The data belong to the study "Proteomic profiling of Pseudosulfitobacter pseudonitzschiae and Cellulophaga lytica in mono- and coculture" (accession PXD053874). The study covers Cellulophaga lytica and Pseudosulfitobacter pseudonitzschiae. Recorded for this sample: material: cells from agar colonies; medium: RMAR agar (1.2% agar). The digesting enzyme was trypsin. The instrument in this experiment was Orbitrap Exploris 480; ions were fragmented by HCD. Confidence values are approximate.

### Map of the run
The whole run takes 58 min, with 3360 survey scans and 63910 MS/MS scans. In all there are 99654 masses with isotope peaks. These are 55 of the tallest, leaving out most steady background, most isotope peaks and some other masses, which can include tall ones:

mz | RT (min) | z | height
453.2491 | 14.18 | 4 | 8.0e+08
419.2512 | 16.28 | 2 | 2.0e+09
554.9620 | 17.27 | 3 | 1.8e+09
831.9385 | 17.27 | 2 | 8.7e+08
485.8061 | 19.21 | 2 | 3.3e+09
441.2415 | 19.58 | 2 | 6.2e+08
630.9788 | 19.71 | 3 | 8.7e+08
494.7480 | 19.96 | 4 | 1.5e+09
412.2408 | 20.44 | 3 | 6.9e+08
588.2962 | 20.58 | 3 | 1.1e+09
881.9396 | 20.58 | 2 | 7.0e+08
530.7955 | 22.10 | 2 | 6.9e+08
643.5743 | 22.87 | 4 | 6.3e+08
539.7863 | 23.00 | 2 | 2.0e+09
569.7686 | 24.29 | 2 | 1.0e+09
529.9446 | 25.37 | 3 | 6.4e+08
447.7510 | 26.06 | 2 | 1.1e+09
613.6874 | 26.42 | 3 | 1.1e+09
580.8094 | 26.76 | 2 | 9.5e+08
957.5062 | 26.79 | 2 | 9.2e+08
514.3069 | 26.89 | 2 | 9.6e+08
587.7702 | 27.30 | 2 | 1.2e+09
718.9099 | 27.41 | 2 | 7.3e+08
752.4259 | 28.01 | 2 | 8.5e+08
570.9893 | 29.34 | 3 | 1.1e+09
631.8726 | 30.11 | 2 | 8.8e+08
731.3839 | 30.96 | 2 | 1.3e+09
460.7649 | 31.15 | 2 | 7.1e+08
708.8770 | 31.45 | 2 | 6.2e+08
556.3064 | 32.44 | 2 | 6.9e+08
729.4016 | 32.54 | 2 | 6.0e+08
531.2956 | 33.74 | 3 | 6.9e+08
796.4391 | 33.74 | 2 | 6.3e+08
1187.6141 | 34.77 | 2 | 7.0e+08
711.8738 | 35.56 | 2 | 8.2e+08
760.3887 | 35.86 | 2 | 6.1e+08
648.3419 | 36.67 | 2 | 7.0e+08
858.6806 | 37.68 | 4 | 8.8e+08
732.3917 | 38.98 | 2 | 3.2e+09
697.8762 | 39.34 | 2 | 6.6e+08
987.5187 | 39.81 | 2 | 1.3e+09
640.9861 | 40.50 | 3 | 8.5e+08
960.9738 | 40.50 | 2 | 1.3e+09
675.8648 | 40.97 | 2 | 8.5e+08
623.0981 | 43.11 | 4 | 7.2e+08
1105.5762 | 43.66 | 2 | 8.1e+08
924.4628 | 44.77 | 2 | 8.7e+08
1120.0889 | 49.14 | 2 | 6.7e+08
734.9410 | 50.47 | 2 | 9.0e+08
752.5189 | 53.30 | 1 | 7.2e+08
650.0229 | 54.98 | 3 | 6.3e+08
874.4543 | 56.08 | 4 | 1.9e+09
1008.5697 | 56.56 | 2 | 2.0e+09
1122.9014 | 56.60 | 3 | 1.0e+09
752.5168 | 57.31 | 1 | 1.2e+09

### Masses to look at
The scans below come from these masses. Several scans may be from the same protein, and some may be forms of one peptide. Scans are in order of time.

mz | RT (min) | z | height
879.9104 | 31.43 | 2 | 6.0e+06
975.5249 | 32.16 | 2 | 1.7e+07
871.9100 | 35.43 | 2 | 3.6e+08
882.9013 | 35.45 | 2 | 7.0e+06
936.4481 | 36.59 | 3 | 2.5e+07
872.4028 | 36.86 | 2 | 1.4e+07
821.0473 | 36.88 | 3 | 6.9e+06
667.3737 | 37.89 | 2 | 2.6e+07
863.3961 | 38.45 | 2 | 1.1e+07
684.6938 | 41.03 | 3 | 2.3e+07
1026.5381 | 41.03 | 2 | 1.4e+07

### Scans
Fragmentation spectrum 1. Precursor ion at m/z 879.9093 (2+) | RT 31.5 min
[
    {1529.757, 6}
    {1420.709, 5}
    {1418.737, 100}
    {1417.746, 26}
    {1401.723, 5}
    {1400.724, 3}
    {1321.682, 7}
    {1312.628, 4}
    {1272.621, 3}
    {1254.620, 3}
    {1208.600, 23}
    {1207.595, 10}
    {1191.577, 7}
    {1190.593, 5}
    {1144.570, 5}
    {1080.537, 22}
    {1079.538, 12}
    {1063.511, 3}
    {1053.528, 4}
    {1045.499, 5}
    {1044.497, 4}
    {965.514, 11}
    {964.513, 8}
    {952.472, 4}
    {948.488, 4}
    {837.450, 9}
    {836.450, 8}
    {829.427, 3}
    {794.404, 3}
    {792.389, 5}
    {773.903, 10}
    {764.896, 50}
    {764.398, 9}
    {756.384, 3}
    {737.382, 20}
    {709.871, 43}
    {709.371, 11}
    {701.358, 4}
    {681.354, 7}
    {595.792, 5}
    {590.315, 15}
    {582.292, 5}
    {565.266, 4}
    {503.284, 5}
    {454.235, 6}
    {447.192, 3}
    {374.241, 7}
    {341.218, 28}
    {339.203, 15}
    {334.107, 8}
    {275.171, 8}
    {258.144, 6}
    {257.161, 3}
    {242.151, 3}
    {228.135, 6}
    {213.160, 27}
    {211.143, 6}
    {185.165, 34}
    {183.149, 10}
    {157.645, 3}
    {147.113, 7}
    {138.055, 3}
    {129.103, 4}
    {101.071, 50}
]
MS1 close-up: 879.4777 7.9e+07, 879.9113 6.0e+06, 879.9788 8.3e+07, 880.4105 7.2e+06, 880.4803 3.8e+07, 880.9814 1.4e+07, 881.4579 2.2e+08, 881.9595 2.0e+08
Candidates:
  AM[Oxidation]DLMQTASLNGFDTK 90%
Source protein: Malate dehydrogenase (mdh, F0RGC3)
Labelled peaks: 101.071 [Imm-Q] | 129.103 [y1-H2O] | 147.113 [y1] | 334.107 [b3] | 447.192 [b4] | 582.292 [y11-H2O²⁺] | 794.404 [y7] | 952.472 [y9] | 1053.528 [y10] | 1312.628 [y12]
Further peaks fit a co-eluting peptide: LVQPIQDQVFSEVQK (2+), giving 213.160 [b2] | 275.171 [y2] | 341.218 [b3] | 374.241 [y3] | 503.284 [y4] | 590.315 [y5] | 737.382 [y6] | 836.450 [y7] | 964.513 [y8] | 1079.538 [y9] | 1207.595 [y10]

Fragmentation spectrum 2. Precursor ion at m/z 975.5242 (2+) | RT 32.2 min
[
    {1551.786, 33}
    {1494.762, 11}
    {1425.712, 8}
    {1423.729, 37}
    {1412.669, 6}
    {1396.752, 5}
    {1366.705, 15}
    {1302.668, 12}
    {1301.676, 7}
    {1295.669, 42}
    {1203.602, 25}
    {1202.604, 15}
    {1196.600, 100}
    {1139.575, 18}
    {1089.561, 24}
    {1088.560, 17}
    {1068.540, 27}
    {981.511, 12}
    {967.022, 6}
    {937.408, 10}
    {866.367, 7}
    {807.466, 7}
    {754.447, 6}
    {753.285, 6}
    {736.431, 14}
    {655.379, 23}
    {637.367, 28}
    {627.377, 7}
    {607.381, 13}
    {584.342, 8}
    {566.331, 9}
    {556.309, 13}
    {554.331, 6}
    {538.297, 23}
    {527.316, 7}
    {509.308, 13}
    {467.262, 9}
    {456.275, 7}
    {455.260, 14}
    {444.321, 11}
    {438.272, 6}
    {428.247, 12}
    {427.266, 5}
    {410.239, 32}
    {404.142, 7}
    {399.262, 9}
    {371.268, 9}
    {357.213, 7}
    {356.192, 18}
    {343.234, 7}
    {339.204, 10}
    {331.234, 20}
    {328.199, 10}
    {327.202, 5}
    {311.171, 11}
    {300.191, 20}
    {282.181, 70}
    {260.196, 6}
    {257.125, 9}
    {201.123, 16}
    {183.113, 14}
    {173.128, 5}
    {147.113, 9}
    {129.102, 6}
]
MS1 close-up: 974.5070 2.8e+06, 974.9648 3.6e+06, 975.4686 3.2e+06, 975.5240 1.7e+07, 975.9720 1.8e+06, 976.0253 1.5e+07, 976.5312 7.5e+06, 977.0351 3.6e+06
Candidates:
  VTVVGAGAVGASC[+71.0371]AEYIAIK 90%
Source protein: Malate dehydrogenase (mdh, F0RGC3)
Labelled peaks: 129.102 [y1-H2O] | 147.113 [y1] | 173.128 [a2] | 183.113 [b2-H2O] | 201.123 [b2] | 257.125 [internal GAGA] | 260.196 [y2] | 282.181 [b3-H2O] | 300.191 [b3] | 327.202 [internal VVGA] | 331.234 [y3] | 357.213 [internal TVVG] | 371.268 [a4] | 399.262 [b4] | 438.272 [b5-H2O] | 444.321 [y4] | 509.308 [b6-H2O] | 527.316 [b6] | 566.331 [b7-H2O] | 584.342 [b7] | 607.381 [y5] | 637.367 [b8-H2O] | 655.379 [b8] | 736.431 [y6] | 754.447 [b9] | 807.466 [y7] | 967.022 [precursor-NH3²⁺] | 981.511 [y8] | 1068.540 [y9] | 1139.575 [y10] | 1196.600 [y11] | 1295.669 [y12] | 1366.705 [y13] | 1423.729 [y14] | 1494.762 [y15] | 1551.786 [y16]
Further peaks fit a co-eluting peptide: SSNDMLVNPEESISGTIR (2+), giving 404.142 [b4] | 1088.560 [y10] | 1202.604 [y11] | 1301.676 [y12]

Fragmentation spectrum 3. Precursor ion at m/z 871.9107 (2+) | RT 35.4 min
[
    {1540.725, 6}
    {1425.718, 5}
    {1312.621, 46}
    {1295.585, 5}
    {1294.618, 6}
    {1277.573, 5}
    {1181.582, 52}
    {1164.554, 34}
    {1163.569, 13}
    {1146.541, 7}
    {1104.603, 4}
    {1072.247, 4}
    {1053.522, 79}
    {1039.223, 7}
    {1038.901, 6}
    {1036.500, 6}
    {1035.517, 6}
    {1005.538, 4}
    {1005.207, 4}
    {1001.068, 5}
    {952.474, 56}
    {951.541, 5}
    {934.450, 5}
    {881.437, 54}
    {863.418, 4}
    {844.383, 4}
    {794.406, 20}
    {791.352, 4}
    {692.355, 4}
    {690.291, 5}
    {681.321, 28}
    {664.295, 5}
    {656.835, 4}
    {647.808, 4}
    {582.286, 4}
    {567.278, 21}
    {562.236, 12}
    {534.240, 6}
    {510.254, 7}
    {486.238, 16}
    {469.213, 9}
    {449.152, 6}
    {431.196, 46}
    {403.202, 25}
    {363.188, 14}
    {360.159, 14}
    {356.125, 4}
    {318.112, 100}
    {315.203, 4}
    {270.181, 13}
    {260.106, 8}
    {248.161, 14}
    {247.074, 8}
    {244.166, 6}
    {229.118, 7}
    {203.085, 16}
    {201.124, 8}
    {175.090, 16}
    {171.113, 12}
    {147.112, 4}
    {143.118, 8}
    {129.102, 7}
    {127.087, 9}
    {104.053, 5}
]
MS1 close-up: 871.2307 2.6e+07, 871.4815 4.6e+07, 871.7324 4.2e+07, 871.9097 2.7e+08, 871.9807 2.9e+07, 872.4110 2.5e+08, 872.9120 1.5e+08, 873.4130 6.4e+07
Compared with scan 1, the neutral mass is about 16.00 Da lighter. Shared peaks include scan 1's y1, y7, y9, y10 and y12. Shifted by that mass: that scan's b3 to 318.112, b4 to 431.196.
Candidates:
  AMDLMQTASLNGFDTK 99%
Source protein: Malate dehydrogenase (mdh, F0RGC3)
Labelled peaks: 104.053 [Imm-M] | 129.102 [y1-H2O] | 147.112 [y1] | 175.090 [a2] | 201.124 [internal SL] | 203.085 [b2] | 229.118 [internal DL] | 247.074 [internal MD] | 248.161 [y2] | 260.106 [internal MQ] | 318.112 [b3] | 360.159 [internal MDL] | 363.188 [y3] | 403.202 [a4] | 431.196 [b4] | 510.254 [y4] | 534.240 [a5] | 562.236 [b5] | 567.278 [y5] | 582.286 [y11-H2O²⁺] | 647.808 [y12-H2O²⁺] | 664.295 [y6-NH3] | 681.321 [y6] | 690.291 [b6] | 794.406 [y7] | 881.437 [y8] | 952.474 [y9] | 1035.517 [y10-H2O] | 1036.500 [y10-NH3] | 1053.522 [y10] | 1163.569 [y11-H2O] | 1164.554 [y11-NH3] | 1181.582 [y11] | 1294.618 [y12-H2O] | 1295.585 [y12-NH3] | 1312.621 [y12] | 1425.718 [y13] | 1540.725 [y14]

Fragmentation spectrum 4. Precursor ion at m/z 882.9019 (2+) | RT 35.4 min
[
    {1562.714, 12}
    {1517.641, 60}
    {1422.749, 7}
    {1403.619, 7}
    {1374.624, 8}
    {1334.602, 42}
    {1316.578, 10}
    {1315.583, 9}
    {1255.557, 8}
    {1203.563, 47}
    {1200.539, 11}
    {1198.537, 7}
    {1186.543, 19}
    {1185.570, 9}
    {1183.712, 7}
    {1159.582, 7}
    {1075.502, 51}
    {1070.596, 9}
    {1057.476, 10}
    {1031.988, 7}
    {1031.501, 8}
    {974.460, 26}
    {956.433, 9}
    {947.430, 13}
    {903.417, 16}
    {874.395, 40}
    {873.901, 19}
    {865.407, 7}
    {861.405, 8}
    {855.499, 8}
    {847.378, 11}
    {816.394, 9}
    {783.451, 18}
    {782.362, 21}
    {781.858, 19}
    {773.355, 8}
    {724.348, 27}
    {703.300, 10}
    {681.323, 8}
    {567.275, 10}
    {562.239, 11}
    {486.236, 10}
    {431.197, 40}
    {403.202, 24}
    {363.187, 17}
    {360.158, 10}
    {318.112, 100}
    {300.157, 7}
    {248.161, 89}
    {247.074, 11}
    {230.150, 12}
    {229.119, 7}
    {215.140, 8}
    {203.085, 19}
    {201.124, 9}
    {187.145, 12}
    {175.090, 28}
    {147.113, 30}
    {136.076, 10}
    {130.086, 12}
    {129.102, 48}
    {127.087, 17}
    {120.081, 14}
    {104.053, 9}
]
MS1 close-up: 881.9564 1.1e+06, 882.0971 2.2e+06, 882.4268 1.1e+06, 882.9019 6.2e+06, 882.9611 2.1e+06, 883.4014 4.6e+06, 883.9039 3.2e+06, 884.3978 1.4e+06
Candidates: no peptide assigned

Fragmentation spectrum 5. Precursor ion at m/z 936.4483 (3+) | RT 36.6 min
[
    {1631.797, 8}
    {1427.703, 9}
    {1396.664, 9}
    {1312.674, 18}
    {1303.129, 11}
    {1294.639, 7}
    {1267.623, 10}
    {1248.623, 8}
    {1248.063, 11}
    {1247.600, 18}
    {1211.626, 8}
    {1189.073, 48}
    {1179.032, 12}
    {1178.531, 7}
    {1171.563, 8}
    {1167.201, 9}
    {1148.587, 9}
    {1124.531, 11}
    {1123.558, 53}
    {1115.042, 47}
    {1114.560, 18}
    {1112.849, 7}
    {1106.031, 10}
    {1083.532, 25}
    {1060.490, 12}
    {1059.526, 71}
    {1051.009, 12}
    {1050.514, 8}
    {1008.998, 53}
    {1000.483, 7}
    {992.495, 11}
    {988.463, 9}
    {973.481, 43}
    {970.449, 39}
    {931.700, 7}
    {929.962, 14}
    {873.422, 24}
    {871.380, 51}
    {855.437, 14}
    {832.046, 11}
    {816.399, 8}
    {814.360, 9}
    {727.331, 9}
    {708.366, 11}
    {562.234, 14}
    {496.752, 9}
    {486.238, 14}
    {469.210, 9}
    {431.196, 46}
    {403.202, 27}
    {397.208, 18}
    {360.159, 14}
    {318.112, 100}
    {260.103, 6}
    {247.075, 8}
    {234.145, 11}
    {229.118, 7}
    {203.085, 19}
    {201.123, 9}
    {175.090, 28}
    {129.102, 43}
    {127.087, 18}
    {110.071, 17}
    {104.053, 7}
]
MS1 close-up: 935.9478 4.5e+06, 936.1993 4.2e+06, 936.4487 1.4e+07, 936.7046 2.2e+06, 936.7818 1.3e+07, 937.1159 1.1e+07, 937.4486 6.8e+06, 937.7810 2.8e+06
Compared with scan 3, the neutral mass is about 1064.52 Da heavier. The peaks in common include that scan's b2, b3, b4 and b5. Moved by the same mass: that scan's y1 to 1211.626 (y11 here), y2 to 1312.674 (y12 here), y3 to 1427.703 (y13 here), y5 to 1631.797 (y15 here).
Candidates:
  AMDLMQTASLNGFDTKIVGSTNDYSK 99%
Source protein: Malate dehydrogenase (mdh, F0RGC3)
Labelled peaks: 104.053 [Imm-M] | 129.102 [y1-H2O] | 175.090 [a2] | 201.123 [internal SL] | 203.085 [b2] | 229.118 [internal DL] | 234.145 [y2] | 247.075 [internal MD] | 318.112 [b3] | 360.159 [internal MDL] | 397.208 [y3] | 403.202 [a4] | 431.196 [b4] | 562.234 [b5] | 727.331 [y6] | 814.360 [y7] | 816.399 [y15²⁺] | 871.380 [y8] | 873.422 [y16²⁺] | 929.962 [y17²⁺] | 970.449 [y9] | 973.481 [y18²⁺] | 1000.483 [y19-NH3²⁺] | 1008.998 [y19²⁺] | 1050.514 [y20-H2O²⁺] | 1051.009 [y20-NH3²⁺] | 1059.526 [y20²⁺] | 1083.532 [y10] | 1115.042 [y21-NH3²⁺] | 1123.558 [y21²⁺] | 1189.073 [y22²⁺] | 1211.626 [y11] | 1303.129 [y24²⁺] | 1312.674 [y12] | 1427.703 [y13] | 1631.797 [y15]

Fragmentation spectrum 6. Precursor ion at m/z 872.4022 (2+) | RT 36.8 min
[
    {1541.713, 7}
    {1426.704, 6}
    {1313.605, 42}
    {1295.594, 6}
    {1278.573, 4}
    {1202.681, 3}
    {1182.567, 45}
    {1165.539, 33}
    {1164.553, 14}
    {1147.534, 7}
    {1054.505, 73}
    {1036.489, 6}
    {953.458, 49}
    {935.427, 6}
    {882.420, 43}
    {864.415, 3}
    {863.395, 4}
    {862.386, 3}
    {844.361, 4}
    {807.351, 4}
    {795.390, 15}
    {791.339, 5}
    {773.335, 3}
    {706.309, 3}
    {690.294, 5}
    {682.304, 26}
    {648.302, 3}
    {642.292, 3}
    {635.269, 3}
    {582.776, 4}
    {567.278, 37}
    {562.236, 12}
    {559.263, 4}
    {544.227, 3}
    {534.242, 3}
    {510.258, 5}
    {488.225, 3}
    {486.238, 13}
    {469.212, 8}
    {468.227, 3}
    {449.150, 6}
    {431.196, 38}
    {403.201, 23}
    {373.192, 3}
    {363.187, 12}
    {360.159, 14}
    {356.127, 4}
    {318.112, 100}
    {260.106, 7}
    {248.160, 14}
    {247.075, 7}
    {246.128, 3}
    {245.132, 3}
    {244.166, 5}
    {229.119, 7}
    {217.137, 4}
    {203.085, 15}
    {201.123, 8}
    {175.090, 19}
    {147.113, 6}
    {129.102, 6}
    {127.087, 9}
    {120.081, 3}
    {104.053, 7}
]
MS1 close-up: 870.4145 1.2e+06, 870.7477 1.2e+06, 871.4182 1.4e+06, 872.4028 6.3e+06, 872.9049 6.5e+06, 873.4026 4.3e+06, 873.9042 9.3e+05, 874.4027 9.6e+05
Relative to scan 3, the neutral mass is about 0.98 Da heavier. Recurring here: that scan's b4, b5, b6, y1, y2, y3, y4 and y5. Shifted by that mass: that scan's y6 to 682.304, y7 to 795.390, y8 to 882.420, y9 to 953.458, y10 to 1054.505.
Candidates:
  AMDLMQTASLN[Deamidated]GFDTK 99%
Source protein: Malate dehydrogenase (mdh, F0RGC3)
Labelled peaks: 104.053 [Imm-M] | 120.081 [Imm-F] | 129.102 [y1-H2O] | 147.113 [y1] | 175.090 [a2] | 201.123 [internal SL] | 203.085 [b2] | 217.137 [internal LM-CO] | 229.119 [internal DL] | 245.132 [internal LM] | 247.075 [internal MD] | 248.160 [y2] | 260.106 [internal MQ] | 318.112 [b3] | 360.159 [internal MDL] | 363.187 [y3] | 373.192 [internal LMQ] | 403.201 [a4] | 431.196 [b4] | 468.227 [y9-H2O²⁺] | 510.258 [y4] | 534.242 [a5] | 544.227 [b5-H2O] | 562.236 [b5] | 567.278 [y5] | 582.776 [y11-H2O²⁺] | 648.302 [y12-H2O²⁺] | 682.304 [y6] | 690.294 [b6] | 773.335 [b7-H2O] | 791.339 [b7] | 795.390 [y7] | 844.361 [b8-H2O] | 862.386 [b8] | 863.395 [precursor-H2O²⁺] | 864.415 [y8-H2O] | 882.420 [y8] | 953.458 [y9] | 1036.489 [y10-H2O] | 1054.505 [y10] | 1164.553 [y11-H2O] | 1165.539 [y11-NH3] | 1182.567 [y11] | 1295.594 [y12-H2O] | 1313.605 [y12] | 1541.713 [y14]

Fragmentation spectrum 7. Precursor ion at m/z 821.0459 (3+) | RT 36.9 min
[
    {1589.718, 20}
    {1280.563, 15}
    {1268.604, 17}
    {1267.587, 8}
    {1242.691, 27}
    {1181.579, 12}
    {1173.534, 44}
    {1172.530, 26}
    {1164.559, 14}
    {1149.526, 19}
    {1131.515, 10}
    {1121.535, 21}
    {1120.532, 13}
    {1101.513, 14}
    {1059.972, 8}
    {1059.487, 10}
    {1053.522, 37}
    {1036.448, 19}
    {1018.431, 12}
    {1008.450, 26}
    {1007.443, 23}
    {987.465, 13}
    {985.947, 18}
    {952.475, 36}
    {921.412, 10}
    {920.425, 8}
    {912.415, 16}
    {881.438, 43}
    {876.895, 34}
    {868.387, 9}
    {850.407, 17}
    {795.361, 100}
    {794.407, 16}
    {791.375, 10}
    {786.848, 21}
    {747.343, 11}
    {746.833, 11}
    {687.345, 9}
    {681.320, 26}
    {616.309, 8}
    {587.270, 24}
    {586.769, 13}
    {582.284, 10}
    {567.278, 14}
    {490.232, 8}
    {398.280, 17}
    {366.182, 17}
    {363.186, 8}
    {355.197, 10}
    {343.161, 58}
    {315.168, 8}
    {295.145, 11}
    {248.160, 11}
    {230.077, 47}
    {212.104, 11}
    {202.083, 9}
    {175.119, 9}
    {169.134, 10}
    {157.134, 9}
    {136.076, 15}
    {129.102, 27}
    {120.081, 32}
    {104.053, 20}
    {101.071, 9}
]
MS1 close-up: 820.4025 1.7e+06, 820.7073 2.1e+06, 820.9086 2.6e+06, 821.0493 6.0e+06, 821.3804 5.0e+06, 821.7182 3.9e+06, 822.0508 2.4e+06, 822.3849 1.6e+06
Relative to scan 3, this peptide measures about 718.31 Da heavier. Shared peaks include scan 3's y3, y5, y6, y7, y8, y9, y10 and y11. Shifted by that mass: that scan's b2 to 921.412 (b9 here), b4 to 1149.526 (b11 here), b5 to 1280.563 (b12 here).
Candidates:
  EGFAEGKAMDLMQTASLNGFDTK 90%
Source protein: Malate dehydrogenase (mdh, F0RGC3)
Labelled peaks: 101.071 [Imm-Q] | 104.053 [Imm-M] | 120.081 [Imm-F] | 129.102 [y1-H2O] | 248.160 [y2] | 315.168 [internal EGK] | 363.186 [y3] | 567.278 [y5] | 582.284 [y11-H2O²⁺] | 681.320 [y6] | 746.833 [b14-NH3²⁺] | 794.407 [y7] | 881.438 [y8] | 921.412 [b9] | 952.475 [y9] | 1008.450 [a10] | 1018.431 [b10-H2O] | 1036.448 [b10] | 1053.522 [y10] | 1121.535 [a11] | 1131.515 [b11-H2O] | 1149.526 [b11] | 1164.559 [y11-NH3] | 1181.579 [y11] | 1280.563 [b12]

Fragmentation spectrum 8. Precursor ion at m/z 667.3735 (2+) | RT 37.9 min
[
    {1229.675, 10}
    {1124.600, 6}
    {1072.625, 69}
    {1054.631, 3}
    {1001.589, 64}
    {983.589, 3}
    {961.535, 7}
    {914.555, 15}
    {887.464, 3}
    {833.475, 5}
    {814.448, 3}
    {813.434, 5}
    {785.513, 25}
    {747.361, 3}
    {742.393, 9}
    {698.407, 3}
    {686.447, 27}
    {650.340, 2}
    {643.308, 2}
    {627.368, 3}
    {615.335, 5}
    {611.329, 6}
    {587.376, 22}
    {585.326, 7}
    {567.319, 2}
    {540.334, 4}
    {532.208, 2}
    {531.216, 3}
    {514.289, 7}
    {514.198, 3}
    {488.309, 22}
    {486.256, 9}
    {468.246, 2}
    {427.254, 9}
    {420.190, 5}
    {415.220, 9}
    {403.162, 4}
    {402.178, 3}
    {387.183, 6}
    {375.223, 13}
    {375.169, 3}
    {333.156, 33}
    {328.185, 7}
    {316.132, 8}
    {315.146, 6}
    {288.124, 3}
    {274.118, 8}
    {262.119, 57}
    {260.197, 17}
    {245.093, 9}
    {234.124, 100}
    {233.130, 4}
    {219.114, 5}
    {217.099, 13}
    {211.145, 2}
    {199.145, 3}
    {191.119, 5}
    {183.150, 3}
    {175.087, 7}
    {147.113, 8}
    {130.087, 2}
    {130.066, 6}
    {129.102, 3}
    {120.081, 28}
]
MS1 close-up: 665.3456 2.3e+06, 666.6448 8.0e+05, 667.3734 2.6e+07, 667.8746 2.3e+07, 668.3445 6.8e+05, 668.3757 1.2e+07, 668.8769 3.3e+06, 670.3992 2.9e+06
Candidates:
  NFASEVVVLDIK 99%
Source protein: Malate dehydrogenase (mdh, F0RGC3)
Labelled peaks: 120.081 [Imm-F] | 129.102 [y1-H2O] | 130.087 [y1-NH3] | 147.113 [y1] | 191.119 [internal FA-CO] | 199.145 [internal VV] | 219.114 [internal FA] | 234.124 [a2] | 245.093 [b2-NH3] | 260.197 [y2] | 262.119 [b2] | 315.146 [b3-H2O] | 316.132 [b3-NH3] | 328.185 [internal EVV] | 333.156 [b3] | 375.223 [y3] | 402.178 [b4-H2O] | 403.162 [b4-NH3] | 415.220 [internal SEVV] | 420.190 [b4] | 427.254 [internal EVVV] | 488.309 [y4] | 531.216 [b5-H2O] | 532.208 [b5-NH3] | 587.376 [y5] | 686.447 [y6] | 747.361 [b7] | 785.513 [y7] | 914.555 [y8] | 1001.589 [y9] | 1072.625 [y10]

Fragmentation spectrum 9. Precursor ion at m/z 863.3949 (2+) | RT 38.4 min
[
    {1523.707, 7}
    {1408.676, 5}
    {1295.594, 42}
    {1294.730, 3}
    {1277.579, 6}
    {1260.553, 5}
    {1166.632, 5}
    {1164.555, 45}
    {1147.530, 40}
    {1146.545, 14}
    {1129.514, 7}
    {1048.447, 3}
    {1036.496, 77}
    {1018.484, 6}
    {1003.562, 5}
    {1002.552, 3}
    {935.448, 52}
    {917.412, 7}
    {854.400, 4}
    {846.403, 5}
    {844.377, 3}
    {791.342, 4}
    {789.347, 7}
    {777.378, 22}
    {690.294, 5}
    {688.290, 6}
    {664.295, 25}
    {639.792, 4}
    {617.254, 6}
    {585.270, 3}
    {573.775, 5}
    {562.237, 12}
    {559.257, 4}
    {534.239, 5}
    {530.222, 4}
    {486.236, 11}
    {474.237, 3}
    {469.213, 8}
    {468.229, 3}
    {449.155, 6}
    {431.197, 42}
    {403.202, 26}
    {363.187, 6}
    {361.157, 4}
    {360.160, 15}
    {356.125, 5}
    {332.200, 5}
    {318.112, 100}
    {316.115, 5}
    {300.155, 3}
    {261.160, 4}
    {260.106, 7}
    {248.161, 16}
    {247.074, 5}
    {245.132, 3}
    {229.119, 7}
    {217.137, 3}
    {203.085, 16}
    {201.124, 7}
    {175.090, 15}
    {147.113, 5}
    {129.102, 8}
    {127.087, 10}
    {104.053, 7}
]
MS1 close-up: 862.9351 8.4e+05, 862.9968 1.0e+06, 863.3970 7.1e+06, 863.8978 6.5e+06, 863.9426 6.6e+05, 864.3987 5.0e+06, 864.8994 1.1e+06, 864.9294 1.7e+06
Compared with scan 3, the neutral mass is about 17.03 Da lighter. Shared peaks include scan 3's b2, b3, b4, b5, b6, y1, y2 and y3. Moved by the same mass: that scan's y6 to 664.295, y7 to 777.378, y9 to 935.448, y10 to 1036.496, y11 to 1164.555.
Candidates:
  AMDLMQTASLN[Ammonia-loss]GFDTK 70%
Source protein: Malate dehydrogenase (mdh, F0RGC3), if the peptide is right
Labelled peaks: 104.053 [Imm-M] | 129.102 [y1-H2O] | 147.113 [y1] | 175.090 [a2] | 201.124 [internal SL] | 203.085 [b2] | 217.137 [internal LM-CO] | 229.119 [internal DL] | 245.132 [internal LM] | 247.074 [internal MD] | 248.161 [y2] | 260.106 [internal MQ] | 318.112 [b3] | 360.160 [internal MDL] | 361.157 [internal MQT] | 363.187 [y3] | 403.202 [a4] | 431.197 [b4] | 468.229 [y9²⁺] | 474.237 [internal LMQT] | 534.239 [a5] | 562.237 [b5] | 573.775 [y11-H2O²⁺] | 639.792 [y12-NH3²⁺] | 664.295 [y6] | 690.294 [b6] | 777.378 [y7] | 791.342 [b7] | 844.377 [b8-H2O] | 846.403 [y8-H2O] | 935.448 [y9] | 1018.484 [y10-H2O] | 1036.496 [y10] | 1146.545 [y11-H2O] | 1147.530 [y11-NH3] | 1164.555 [y11] | 1277.579 [y12-H2O] | 1295.594 [y12] | 1408.676 [y13] | 1523.707 [y14]

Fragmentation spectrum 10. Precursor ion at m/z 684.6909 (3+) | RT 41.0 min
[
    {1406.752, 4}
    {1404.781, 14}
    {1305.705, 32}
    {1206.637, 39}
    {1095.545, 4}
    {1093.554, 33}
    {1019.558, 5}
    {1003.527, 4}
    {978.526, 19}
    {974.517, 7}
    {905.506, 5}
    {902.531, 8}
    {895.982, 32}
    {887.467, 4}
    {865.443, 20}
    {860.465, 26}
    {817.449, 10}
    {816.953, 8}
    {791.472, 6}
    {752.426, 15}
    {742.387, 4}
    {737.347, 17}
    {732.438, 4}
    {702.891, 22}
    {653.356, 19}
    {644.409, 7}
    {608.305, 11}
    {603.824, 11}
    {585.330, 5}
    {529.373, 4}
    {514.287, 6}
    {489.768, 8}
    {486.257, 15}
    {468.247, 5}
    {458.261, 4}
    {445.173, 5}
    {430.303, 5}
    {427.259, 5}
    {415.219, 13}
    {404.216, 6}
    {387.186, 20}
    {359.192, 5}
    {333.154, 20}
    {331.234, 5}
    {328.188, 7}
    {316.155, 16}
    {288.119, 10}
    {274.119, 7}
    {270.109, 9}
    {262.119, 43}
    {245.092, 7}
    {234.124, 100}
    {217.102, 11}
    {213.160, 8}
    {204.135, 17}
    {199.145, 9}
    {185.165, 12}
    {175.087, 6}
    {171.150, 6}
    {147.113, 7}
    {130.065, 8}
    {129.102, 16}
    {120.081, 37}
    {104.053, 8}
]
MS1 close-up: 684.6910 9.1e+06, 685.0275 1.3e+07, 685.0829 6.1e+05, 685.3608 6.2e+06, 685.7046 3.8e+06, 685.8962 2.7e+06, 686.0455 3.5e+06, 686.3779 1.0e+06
Relative to scan 8, this peptide measures about 718.32 Da heavier. The peaks in common include scan 8's b2, b3 and y1. Shifted by that mass: scan 8's y2 to 978.526 (y9 here), y3 to 1093.554 (y10 here), y4 to 1206.637 (y11 here), y5 to 1305.705 (y12 here), y6 to 1404.781 (y13 here).
Candidates:
  NFASEVVVLDIKEGFAEGK 90%
Source protein: Malate dehydrogenase (mdh, F0RGC3)
Labelled peaks: 120.081 [Imm-F] | 129.102 [y1-H2O] | 147.113 [y1] | 171.150 [internal VV-CO] | 185.165 [internal VL-CO] | 199.145 [internal VV] | 204.135 [y2] | 213.160 [internal VL] | 234.124 [a2] | 245.092 [b2-NH3] | 262.119 [b2] | 270.109 [internal ASE-H2O] | 288.119 [internal ASE] | 328.188 [internal EVV] | 333.154 [b3] | 387.186 [y4-NH3] | 404.216 [y4] | 415.219 [internal SEVV] | 427.259 [internal EVVV] | 486.257 [internal DIKE] | 489.768 [y9²⁺] | 603.824 [y11²⁺] | 608.305 [y6] | 653.356 [y12²⁺] | 702.891 [y13²⁺] | 737.347 [y7] | 742.387 [b14-H2O²⁺] | 752.426 [y14²⁺] | 816.953 [y15²⁺] | 817.449 [y15²⁺+i] | 865.443 [y8] | 887.467 [y17-NH3²⁺] | 895.982 [y17²⁺] | 978.526 [y9] | 1093.554 [y10] | 1206.637 [y11] | 1305.705 [y12] | 1404.781 [y13]

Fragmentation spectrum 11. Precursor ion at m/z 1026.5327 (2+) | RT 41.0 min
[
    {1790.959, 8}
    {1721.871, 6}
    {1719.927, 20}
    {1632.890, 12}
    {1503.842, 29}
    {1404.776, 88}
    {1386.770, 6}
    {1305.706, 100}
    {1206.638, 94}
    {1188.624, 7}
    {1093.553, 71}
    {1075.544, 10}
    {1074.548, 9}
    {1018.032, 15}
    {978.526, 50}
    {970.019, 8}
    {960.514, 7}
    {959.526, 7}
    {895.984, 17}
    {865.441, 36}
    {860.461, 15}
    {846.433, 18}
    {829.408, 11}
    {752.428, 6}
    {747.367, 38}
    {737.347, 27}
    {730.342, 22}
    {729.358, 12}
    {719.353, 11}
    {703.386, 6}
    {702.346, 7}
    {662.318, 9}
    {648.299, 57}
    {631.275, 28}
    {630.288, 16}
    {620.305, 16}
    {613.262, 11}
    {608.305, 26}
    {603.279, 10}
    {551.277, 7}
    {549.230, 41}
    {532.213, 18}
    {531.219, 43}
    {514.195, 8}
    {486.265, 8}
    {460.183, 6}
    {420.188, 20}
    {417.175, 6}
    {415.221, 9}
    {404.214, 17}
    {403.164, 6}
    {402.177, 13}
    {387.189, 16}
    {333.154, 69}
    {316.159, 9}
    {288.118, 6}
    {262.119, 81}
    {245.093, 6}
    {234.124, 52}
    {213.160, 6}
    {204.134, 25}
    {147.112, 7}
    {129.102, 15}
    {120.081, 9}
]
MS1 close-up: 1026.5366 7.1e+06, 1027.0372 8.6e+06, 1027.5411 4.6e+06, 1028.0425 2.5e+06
The same neutral mass as scan 10, at another charge and at about the same time. Recurring here: that scan's y8, y9, y10, y11, y12, y13, y14²⁺ and y17²⁺.
Candidates:
  NFASEVVVLDIKEGFAEGK 90%
Source protein: Malate dehydrogenase (mdh, F0RGC3)
Labelled peaks: 120.081 [Imm-F] | 129.102 [y1-H2O] | 147.112 [y1] | 204.134 [y2] | 213.160 [internal VL] | 234.124 [a2] | 245.093 [b2-NH3] | 262.119 [b2] | 288.118 [internal ASE] | 333.154 [b3] | 387.189 [y4-NH3] | 402.177 [b4-H2O] | 403.164 [b4-NH3] | 404.214 [y4] | 415.221 [internal SEVV] | 420.188 [b4] | 531.219 [b5-H2O] | 549.230 [b5] | 551.277 [y5] | 608.305 [y6] | 620.305 [a6] | 630.288 [b6-H2O] | 631.275 [b6-NH3] | 648.299 [b6] | 729.358 [b7-H2O] | 730.342 [b7-NH3] | 737.347 [y7] | 747.367 [b7] | 752.428 [y14²⁺] | 829.408 [b8-NH3] | 846.433 [b8] | 865.441 [y8] | 895.984 [y17²⁺] | 959.526 [b9] | 960.514 [y9-H2O] | 978.526 [y9] | 1018.032 [precursor-NH3²⁺] | 1074.548 [b10] | 1075.544 [y10-H2O] | 1093.553 [y10] | 1188.624 [y11-H2O] | 1206.638 [y11] | 1305.706 [y12] | 1386.770 [y13-H2O] | 1404.776 [y13] | 1503.842 [y14] | 1632.890 [y15] | 1790.959 [y17]

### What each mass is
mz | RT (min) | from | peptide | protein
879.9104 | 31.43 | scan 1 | AM[Oxidation]DLMQTASLNGFDTK | mdh
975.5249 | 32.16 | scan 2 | VTVVGAGAVGASC[+71.0371]AEYIAIK | mdh
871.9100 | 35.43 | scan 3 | AMDLMQTASLNGFDTK | mdh
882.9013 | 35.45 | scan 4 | unknown | -
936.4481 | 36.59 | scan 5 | AMDLMQTASLNGFDTKIVGSTNDYSK | mdh
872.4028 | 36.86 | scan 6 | AMDLMQTASLN[Deamidated]GFDTK | mdh
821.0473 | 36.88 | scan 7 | EGFAEGKAMDLMQTASLNGFDTK | mdh
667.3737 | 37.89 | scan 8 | NFASEVVVLDIK | mdh
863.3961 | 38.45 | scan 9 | AMDLMQTASLN[Ammonia-loss]GFDTK (uncertain) | mdh, if the peptide is right
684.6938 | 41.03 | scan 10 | NFASEVVVLDIKEGFAEGK | mdh
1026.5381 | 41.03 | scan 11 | NFASEVVVLDIKEGFAEGK | mdh

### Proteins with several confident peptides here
- Scans 1, 2, 3, 5, 6, 7, 8, 10 and 11: 6 peptides of Malate dehydrogenase (mdh, F0RGC3). These scans cover residues 3-67 of its 308 residues. Scan 9 may belong here too.